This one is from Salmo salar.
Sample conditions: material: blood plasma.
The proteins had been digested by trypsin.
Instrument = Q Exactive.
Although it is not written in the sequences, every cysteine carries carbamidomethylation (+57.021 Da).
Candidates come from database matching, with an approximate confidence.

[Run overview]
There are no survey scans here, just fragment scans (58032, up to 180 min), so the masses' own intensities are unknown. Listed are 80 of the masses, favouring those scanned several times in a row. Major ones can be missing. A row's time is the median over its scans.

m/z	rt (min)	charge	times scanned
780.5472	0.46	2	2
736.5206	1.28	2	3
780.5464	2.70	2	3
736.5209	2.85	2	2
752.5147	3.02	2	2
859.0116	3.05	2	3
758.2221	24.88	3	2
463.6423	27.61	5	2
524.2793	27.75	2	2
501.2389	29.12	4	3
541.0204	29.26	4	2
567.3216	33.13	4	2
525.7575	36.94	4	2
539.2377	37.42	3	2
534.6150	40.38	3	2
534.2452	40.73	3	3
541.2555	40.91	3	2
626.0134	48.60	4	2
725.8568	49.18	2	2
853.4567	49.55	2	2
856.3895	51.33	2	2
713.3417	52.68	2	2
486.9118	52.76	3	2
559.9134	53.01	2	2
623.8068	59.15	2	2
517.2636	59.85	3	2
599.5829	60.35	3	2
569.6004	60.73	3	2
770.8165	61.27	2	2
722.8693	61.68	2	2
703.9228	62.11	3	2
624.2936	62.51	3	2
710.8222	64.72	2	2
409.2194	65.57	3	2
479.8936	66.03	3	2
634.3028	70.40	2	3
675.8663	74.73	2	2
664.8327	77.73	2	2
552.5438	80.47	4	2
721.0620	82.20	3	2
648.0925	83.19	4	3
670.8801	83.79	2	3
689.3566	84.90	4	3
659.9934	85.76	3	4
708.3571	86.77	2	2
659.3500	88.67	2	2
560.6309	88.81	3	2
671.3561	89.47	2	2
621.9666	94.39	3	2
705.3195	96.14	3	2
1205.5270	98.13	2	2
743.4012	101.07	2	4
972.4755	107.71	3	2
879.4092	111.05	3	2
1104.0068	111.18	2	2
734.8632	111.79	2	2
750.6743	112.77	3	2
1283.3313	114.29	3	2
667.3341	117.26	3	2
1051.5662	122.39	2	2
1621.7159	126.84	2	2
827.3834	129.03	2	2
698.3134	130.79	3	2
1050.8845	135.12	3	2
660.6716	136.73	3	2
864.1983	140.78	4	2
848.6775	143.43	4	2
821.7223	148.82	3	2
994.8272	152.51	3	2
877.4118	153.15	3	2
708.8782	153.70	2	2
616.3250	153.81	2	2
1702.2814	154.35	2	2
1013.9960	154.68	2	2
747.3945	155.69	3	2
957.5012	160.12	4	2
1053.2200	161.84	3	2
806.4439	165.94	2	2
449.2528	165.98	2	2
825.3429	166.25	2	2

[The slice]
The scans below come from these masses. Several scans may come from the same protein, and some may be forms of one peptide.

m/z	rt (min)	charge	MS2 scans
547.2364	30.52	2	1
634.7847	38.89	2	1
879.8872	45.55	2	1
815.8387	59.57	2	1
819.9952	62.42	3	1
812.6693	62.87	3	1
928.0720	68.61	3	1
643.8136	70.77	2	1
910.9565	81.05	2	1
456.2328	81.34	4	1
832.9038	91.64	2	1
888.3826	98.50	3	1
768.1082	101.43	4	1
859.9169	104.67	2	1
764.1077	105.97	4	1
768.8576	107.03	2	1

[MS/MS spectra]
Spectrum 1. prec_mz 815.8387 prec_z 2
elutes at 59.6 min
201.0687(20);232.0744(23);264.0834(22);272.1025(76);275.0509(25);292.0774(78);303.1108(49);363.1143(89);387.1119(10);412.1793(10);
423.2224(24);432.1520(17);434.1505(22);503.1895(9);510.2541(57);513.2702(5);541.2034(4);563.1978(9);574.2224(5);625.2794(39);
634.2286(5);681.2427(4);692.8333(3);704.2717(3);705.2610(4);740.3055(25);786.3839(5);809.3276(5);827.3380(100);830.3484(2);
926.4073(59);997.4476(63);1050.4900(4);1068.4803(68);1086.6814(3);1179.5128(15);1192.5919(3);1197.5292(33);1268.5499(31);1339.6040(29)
Fragment annotation:
y3	423.22
y4	510.25
y5	625.28
y6	740.31
y7	827.34
y8	926.41
y9	997.45
y10	1068.48
y11	1197.53
y12	1268.55
y13	1339.60
b2	292.08
b3	363.11
b4	434.15
b5	563.20
b6	634.23
b7	705.26
y7-18	809.33
y11-18	1179.51
a2	264.08
internal-CA	232.07
internal-CAA	303.11
internal-CAAE	432.15
Peptide: MCAAEAAVSDDSFEK
Certainty: near certain, 99%
Could also be: none in contention
From: Albumin 1 (alb1, P21848)

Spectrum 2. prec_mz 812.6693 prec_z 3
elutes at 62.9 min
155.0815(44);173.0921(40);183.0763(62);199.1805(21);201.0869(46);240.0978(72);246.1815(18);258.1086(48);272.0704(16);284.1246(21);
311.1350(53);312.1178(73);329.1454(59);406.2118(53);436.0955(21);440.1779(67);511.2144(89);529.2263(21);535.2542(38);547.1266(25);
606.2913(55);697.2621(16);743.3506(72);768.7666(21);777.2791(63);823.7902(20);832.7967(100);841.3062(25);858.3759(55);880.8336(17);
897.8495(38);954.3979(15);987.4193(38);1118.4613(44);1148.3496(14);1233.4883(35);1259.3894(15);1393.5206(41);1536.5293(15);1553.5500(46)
Fragment annotation:
y2	246.18
y3	406.21
y4	535.25
y5	606.29
y6	743.35
y7	858.38
y8	987.42
y9	1118.46
y10	1233.49
y11	1393.52
y11^2	697.26
y12	1553.55
y12^2	777.28
y13^2	841.31
y14^2	897.85
y15^2	954.40
b2	201.09
b5	529.23
y12-17	1536.53
y12-17^2	768.77
y13-17^2	832.80
b2-18	183.08
b3-18	312.12
b4-18	440.18
b5-18	511.21
a2	173.09
internal-EQ-18	240.10
internal-EQ	258.11
internal-AEQ-18	311.14
internal-AEQ	329.15
internal-CCD	436.10
Peptide: EAEQALLQCCDMEDHAECVK
Certainty: near certain, 99%
Could also be: none in contention
From: Albumin 1 (alb1, P21848) (or a close relative)

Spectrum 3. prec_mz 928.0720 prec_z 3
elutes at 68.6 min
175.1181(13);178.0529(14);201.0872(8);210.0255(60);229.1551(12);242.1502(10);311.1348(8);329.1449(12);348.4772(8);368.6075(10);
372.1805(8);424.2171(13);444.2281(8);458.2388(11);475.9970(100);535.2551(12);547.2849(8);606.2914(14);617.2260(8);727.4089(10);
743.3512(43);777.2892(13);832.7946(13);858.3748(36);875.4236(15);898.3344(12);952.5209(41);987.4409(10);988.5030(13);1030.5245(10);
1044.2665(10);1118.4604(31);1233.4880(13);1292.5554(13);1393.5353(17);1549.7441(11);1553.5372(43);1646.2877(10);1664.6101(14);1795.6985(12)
Against scan 2, the neutral mass is about 346.21 Da heavier. Shared peaks include that scan's y5, y6, y7, y9, y10, y11, y12 and y12^2. Moved by the same mass: scan 2's b2 to 547.28 (b5 here), b5 to 875.42 (b8 here).
Fragment annotation:
y4	535.26
y5	606.29
y6	743.35
y6^2	372.18
y7	858.37
y9	1118.46
y10	1233.49
y11	1393.54
y12	1553.54
y12^2	777.29
b5	547.28
b8	875.42
b9	988.50
b13	1549.74
y2-17	229.16
y13-17	1664.61
y13-17^2	832.79
b4-18	458.24
internal-EA	201.09
internal-LQ	242.15
internal-AEQ-18	311.13
internal-AEQ	329.14
Peptide: FAKEAEQALLQCCDMEDHAECVK
Certainty: near certain, 99%
Could also be: none in contention
From: Albumin 1 (alb1, P21848) (or a close relative)

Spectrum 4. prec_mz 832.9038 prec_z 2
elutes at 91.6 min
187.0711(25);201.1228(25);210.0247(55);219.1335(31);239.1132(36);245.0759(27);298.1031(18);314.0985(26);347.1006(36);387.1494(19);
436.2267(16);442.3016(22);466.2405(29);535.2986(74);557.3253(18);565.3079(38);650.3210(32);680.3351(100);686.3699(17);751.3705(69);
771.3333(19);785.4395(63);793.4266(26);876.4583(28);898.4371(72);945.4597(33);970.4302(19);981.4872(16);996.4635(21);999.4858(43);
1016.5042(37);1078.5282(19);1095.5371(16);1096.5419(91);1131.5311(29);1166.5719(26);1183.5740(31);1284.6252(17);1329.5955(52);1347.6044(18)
Fragment annotation:
y2	219.13
b4	442.30
b5	557.33
b6	686.37
b7	785.44
b8	945.46
b9	1016.50
b10	1131.53
b12	1347.60
y2-18	201.12
b9-17	999.49
b12-18	1329.60
internal-CAD	347.10
Peptide: KTLVDEVCADESVLS
Certainty: near certain, 99%
Could also be: none in contention
From: Albumin 1 (alb1, P21848) (or a close relative)

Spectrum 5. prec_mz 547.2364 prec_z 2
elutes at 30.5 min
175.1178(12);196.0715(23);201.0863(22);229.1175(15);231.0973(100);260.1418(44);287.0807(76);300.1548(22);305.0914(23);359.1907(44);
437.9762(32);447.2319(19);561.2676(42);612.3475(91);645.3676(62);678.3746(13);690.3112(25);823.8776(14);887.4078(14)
Fragment annotation:
y2	231.10
y3	359.19
y5	561.27
y6	690.31
b3	305.09
b3-18	287.08
internal-EA	201.09
internal-VE	229.12
internal-MK	260.14
internal-VEA	300.15
Peptide: GSCVEAMKPD
Certainty: near certain, 99%
Could also be: none in contention
From: Albumin 1 (alb1, P21848) (or a close relative)

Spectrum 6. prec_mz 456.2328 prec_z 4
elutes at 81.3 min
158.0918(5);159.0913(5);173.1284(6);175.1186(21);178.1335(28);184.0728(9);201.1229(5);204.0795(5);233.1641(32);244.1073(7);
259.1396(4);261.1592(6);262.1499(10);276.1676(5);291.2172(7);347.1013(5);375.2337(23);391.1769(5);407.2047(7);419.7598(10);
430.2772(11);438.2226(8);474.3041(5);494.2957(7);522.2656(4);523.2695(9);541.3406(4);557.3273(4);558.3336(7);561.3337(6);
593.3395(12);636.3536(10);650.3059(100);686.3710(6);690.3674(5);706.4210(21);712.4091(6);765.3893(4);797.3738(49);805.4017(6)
Fragment annotation:
y1	175.12
y2	262.15
y3	375.23
y4	474.30
y5	561.33
y7	805.40
b5	557.33
b6	686.37
y1-17	158.09
b5 13C	558.33
Peptide: KTLVDEVCADESVLSR as its M+1 isotope
Certainty: near certain, 99%
Could also be: none in contention
From: Albumin 1 (alb1, P21848) (or a close relative)

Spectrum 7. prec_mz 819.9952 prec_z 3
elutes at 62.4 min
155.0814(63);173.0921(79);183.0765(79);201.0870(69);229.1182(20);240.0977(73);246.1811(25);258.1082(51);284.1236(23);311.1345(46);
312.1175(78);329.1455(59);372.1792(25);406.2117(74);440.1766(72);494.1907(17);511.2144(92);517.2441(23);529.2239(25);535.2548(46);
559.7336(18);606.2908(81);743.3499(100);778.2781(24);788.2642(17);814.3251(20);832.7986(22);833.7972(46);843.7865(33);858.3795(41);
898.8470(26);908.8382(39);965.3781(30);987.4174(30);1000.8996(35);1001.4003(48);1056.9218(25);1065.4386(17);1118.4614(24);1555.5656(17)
Against scan 2, the neutral mass is about 21.98 Da heavier. The peaks in common include that scan's y2, y3, y4, y5, y6, y7, y8 and y9. Shifted by that mass, divided by the ion's charge: that scan's y12^2 to 788.26, y14^2 to 908.84, y15^2 to 965.38.
Fragment annotation:
y2	246.18
y3	406.21
y4	535.25
y5	606.29
y6	743.35
y6^2	372.18
y7	858.38
y8	987.42
y9	1118.46
y9^2	559.73
y12^2	788.26
y14^2	908.84
y15^2	965.38
y16^2	1000.90
b2	201.09
b5	529.22
y4-18	517.24
y13-17^2	843.79
b2-18	183.08
b3-18	312.12
b4-18	440.18
b5-18	511.21
a2	173.09
precursor-17^3	814.33
internal-EQ-18	240.10
internal-EQ	258.11
internal-AEQ-18	311.13
internal-AEQ	329.15
y16^2 13C	1001.40
Peptide: EAEQALLQCCDMEDHAECVK with a sodium ion in place of a proton (+21.982 Da); the site is not settled
Certainty: very likely, 90%
Could also be: none in contention
From: Albumin 1 (alb1, P21848) (or a close relative)

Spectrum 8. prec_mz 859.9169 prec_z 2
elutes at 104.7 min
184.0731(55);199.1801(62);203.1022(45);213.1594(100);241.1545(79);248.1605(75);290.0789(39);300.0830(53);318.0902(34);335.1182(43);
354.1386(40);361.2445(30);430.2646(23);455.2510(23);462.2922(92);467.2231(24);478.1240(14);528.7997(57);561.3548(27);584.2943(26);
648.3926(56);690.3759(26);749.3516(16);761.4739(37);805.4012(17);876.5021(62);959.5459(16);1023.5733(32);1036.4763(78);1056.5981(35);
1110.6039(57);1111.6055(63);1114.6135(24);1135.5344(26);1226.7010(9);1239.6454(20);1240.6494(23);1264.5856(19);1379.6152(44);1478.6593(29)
Fragment annotation:
y6	690.38
y7	805.40
y9	1036.48
y10	1135.53
y11	1264.59
y12	1379.62
y13	1478.66
b2	241.15
b4	455.25
b5	584.29
a2	213.16
Peptide: [Delta:H(2)C(2)]-TLVDEVCADESVLSR
Certainty: likely, 80%
Could also be: another sequence or form (long shot, 20%)
From: Albumin 1 (alb1, P21848) (or a close relative), if the peptide is right

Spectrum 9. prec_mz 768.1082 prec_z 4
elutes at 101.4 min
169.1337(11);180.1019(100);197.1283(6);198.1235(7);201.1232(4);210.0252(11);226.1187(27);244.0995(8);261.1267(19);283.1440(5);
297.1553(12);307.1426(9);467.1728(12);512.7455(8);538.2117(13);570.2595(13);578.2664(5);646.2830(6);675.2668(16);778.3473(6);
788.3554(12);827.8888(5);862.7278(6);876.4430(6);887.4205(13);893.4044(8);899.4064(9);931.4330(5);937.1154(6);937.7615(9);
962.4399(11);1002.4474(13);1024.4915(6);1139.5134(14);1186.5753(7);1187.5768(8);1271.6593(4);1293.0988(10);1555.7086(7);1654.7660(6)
Fragment annotation:
y2	307.14
y3	467.17
y4	538.21
y5	675.27
y6	788.36
y7	887.42
y8	1002.45
y9	1139.51
y9^2	570.26
y13	1555.71
y13^2	778.35
y14	1654.77
y14^2	827.89
y15^2	893.40
b2	261.13
b2-64	197.13
b23-18^2	1293.10
internal-PQA	297.16
internal-PQASFD	646.28
Peptide: IM[Oxidation]PQASFDQLHMVSETVHDVLHACCK
Certainty: very likely, 90%
Could also be: none in contention
From: Albumin 1 (alb1, P21848) (or a close relative)

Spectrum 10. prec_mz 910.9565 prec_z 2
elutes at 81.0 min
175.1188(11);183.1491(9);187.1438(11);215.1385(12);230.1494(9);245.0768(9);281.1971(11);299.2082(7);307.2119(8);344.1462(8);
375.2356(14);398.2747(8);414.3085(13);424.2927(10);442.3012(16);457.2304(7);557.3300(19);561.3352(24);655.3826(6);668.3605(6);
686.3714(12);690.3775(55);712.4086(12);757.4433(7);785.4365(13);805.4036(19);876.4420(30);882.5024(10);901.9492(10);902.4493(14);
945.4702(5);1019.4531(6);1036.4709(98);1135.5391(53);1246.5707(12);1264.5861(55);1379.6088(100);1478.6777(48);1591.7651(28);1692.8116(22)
Compared with scan 4, the neutral mass is about 156.11 Da heavier. Shared peaks include that scan's b4, b5, b6, b7 and b8. Shifted by that mass: scan 4's y2 to 375.24 (y3 here).
Fragment annotation:
y1	175.12
y3	375.24
y5	561.34
y6	690.38
y7	805.40
y8	876.44
y9	1036.47
y10	1135.54
y11	1264.59
y12	1379.61
y13	1478.68
y14	1591.77
y15	1692.81
b2	230.15
b4	442.30
b5	557.33
b6	686.37
b7	785.44
b8	945.47
y9-17	1019.45
y11-18	1246.57
b4-18	424.29
b6-18	668.36
a4	414.31
a7	757.44
precursor-18^2	901.95
precursor-17^2	902.45
internal-TL-28	187.14
internal-TL	215.14
internal-DE	245.08
internal-VDE	344.15
internal-LVDE	457.23
Peptide: KTLVDEVCADESVLSR
Certainty: near certain, 99%
Could also be: none in contention
From: Albumin 1 (alb1, P21848) (or a close relative)

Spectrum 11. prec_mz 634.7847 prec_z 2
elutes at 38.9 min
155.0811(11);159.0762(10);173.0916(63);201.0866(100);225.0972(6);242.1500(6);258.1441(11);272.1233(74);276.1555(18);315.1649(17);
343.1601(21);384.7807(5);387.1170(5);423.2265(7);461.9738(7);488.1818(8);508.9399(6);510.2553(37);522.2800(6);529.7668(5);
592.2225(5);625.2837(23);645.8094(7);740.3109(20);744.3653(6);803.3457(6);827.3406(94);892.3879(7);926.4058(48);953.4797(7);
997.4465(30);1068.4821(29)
Relative to scan 1, the neutral mass is about 362.11 Da lighter. Recurring here: that scan's y3, y4, y5, y6, y7, y8, y9 and y10. Shifted by that mass: scan 1's b5 to 201.09 (b2 here), b6 to 272.12 (b3 here), b7 to 343.16 (b4 here).
Fragment annotation:
y2	276.16
y3	423.23
y4	510.26
y5	625.28
y6	740.31
y7	827.34
y8	926.41
y9	997.45
y10	1068.48
b2	201.09
b3	272.12
b4	343.16
y2-18	258.14
a2	173.09
a4	315.16
internal-AAV	242.15
Peptide: AEAAVSDDSFEK
Certainty: near certain, 99%
Could also be: none in contention
From: Albumin 1 (alb1, P21848)

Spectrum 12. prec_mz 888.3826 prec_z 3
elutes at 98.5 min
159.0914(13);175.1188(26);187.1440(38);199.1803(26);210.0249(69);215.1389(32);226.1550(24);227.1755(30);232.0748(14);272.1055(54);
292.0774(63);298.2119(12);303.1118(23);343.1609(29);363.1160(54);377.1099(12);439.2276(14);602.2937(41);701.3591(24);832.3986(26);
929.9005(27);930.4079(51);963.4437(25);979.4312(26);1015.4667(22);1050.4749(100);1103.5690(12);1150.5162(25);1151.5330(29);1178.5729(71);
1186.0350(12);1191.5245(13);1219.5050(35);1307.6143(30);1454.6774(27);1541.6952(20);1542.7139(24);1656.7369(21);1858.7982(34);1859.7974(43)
Fragment annotation:
y1	175.12
y3	439.23
y4	602.29
y5	701.36
y6	832.40
y7	963.44
y8	1050.47
y9	1178.57
y10	1307.61
y11	1454.68
y12	1541.70
y13	1656.74
y15	1858.80
y15^2	929.90
y16^2	979.43
y20^2	1150.52
y21^2	1186.04
b2	292.08
b3	363.12
internal-CA	232.07
internal-CAA	303.11
internal-AAEA	343.16
y15^2 13C	930.41
y15 13C	1859.80
Peptide: MCAAEAAVSDDSFEKSMMVYYTR as its M+1 isotope
Certainty: near certain, 99%
Could also be: none in contention
From: Albumin 1 (alb1, P21848)

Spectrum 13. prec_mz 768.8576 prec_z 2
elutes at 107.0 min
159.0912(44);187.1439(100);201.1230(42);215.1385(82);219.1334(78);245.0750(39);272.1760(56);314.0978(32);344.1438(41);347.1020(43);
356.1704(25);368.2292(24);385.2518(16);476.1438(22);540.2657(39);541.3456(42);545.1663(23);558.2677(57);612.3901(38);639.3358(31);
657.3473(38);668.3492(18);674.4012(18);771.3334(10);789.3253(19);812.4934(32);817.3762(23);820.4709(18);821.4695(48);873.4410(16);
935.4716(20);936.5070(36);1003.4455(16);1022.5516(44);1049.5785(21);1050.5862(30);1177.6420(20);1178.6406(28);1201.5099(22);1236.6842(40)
Compared with scan 4, the neutral mass is about 128.09 Da lighter. Shared peaks include that scan's y2. Shifted by that mass: that scan's b6 to 558.27 (b5 here), b7 to 657.35 (b6 here), b8 to 817.38 (b7 here), b10 to 1003.45 (b9 here).
Fragment annotation:
y2	219.13
b2	215.14
b5	558.27
b6	657.35
b7	817.38
b9	1003.45
y2-18	201.12
b5-18	540.27
b6-18	639.34
b11-18	1201.51
a2	187.14
internal-VDE	344.14
internal-CAD	347.10
internal-CADE	476.14
Peptide: TLVDEVCADESVLS
Certainty: very likely, 90%
Could also be: none in contention
From: Albumin 1 (alb1, P21848) (or a close relative)

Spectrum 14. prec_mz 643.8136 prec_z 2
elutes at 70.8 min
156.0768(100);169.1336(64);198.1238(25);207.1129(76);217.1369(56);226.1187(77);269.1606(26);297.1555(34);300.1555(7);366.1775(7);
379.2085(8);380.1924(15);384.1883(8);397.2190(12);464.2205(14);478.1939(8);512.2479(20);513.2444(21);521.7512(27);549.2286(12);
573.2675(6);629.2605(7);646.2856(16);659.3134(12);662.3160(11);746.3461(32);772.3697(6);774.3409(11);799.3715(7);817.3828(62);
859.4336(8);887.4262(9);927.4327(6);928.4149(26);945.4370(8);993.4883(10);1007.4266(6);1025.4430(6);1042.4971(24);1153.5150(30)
Fragment annotation:
y1	156.08
y2	269.16
y3	397.22
y4	512.25
y5	659.31
y6	746.35
y7	817.38
y8	945.44
y9	1042.50
y9^2	521.75
y3-18	379.21
y3-17	380.19
y7-18	799.37
y8-18	927.43
y8-17	928.41
y8-18^2	464.22
a2	217.14
internal-PQ-28	198.12
internal-PQ	226.12
internal-PQA	297.16
internal-PQAS	384.19
internal-SFDQ	478.19
internal-PQASFD	646.29
Peptide: IMPQASFDQLH
Certainty: near certain, 99%
Could also be: none in contention
From: Albumin 1 (alb1, P21848) (or a close relative)

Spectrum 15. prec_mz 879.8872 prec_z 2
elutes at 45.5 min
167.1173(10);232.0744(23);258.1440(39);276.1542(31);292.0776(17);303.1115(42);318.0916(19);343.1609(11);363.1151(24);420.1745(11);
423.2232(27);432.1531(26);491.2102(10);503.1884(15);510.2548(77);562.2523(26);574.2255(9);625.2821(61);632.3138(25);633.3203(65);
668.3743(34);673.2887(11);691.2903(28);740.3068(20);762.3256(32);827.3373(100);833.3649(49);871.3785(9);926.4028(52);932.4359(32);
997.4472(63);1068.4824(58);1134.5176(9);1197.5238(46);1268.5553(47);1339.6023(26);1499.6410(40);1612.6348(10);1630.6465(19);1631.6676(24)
Against scan 1, the neutral mass is about 128.10 Da heavier. The peaks in common include scan 1's y6, y7, y8, y9, y10, y11, y12 and y13. Shifted by that mass: scan 1's b2 to 420.17 (b3 here), b3 to 491.21 (b4 here), b4 to 562.25 (b5 here), b5 to 691.29 (b6 here), b6 to 762.33 (b7 here).
Fragment annotation:
y2	276.15
y3	423.22
y4	510.25
y5	625.28
y6	740.31
y7	827.34
y8	926.40
y9	997.45
y10	1068.48
y11	1197.52
y12	1268.56
y13	1339.60
y14	1499.64
y15	1630.65
b3	420.17
b4	491.21
b5	562.25
b6	691.29
b7	762.33
b8	833.36
b9	932.44
b15	1612.63
y2-18	258.14
b6-18	673.29
precursor-17^2	871.38
internal-CA	232.07
internal-MC	292.08
internal-CAA	303.11
internal-SDD	318.09
internal-AAEA	343.16
internal-MCA	363.12
internal-CAAE	432.15
Peptide: KMCAAEAAVSDDSFEK
Certainty: near certain, 99%
Could also be: none in contention
From: Albumin 1 (alb1, P21848)

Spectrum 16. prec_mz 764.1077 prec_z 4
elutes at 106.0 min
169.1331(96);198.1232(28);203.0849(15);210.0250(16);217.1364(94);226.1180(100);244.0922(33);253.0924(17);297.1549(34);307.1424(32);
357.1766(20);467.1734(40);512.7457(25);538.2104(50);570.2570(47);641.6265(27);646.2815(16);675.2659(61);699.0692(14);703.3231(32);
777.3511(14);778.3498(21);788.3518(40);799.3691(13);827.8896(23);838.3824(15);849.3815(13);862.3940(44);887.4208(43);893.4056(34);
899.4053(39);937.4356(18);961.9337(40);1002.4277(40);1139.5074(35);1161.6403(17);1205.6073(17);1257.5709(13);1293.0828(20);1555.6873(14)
Compared with scan 9, this peptide measures about 16.00 Da lighter. Shared peaks include that scan's y6, y7, y9, y9^2, y13, y13^2, y14^2 and y15^2.
Fragment annotation:
y2	307.14
y3	467.17
y4	538.21
y5	675.27
y6	788.35
y7	887.42
y9	1139.51
y9^2	570.26
y13	1555.69
y13^2	778.35
y14^2	827.89
y15^2	893.41
y16^2	961.93
y16^3	641.63
y21^3	838.38
b15-17^2	849.38
a2	217.14
internal-PQ-28	198.12
internal-PQ	226.12
internal-DQ	244.09
internal-HD	253.09
internal-PQA	297.15
internal-DQL	357.18
internal-PQASFD	646.28
Peptide: IMPQASFDQLHMVSETVHDVLHACCK
Certainty: very likely, 90%
Could also be: none in contention
From: Albumin 1 (alb1, P21848) (or a close relative)

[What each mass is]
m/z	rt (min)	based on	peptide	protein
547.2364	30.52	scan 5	GSCVEAMKPD	alb1 (or a close relative)
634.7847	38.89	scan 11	AEAAVSDDSFEK	alb1
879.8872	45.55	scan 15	KMCAAEAAVSDDSFEK	alb1
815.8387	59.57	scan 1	MCAAEAAVSDDSFEK	alb1
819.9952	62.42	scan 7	EAEQALLQCCDMEDHAECVK with a sodium ion in place of a proton (+21.982 Da) (unlocalised)	alb1 (or a close relative)
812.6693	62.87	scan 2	EAEQALLQCCDMEDHAECVK	alb1 (or a close relative)
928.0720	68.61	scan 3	FAKEAEQALLQCCDMEDHAECVK	alb1 (or a close relative)
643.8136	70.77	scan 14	IMPQASFDQLH	alb1 (or a close relative)
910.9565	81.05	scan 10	KTLVDEVCADESVLSR	alb1 (or a close relative)
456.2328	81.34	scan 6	KTLVDEVCADESVLSR as its M+1 isotope	alb1 (or a close relative)
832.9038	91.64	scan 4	KTLVDEVCADESVLS	alb1 (or a close relative)
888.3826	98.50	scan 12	MCAAEAAVSDDSFEKSMMVYYTR as its M+1 isotope	alb1
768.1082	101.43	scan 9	IM[Oxidation]PQASFDQLHMVSETVHDVLHACCK	alb1 (or a close relative)
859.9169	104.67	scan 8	[Delta:H(2)C(2)]-TLVDEVCADESVLSR (uncertain)	alb1 (or a close relative), if the peptide is right
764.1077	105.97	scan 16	IMPQASFDQLHMVSETVHDVLHACCK	alb1 (or a close relative)
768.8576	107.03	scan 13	TLVDEVCADESVLS	alb1 (or a close relative)

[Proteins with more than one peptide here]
- Scans 1, 2, 3, 4, 5, 6, 7, 9, 10, 11, 12, 13, 14, 15 and 16: 12 peptides of Albumin 1 (alb1, P21848). These scans cover residues 276-291, 307-316, 369-391 and 412-461 of its 608 residues. 8 of the peptides could also come from a close relative. Scan 8 may belong here too.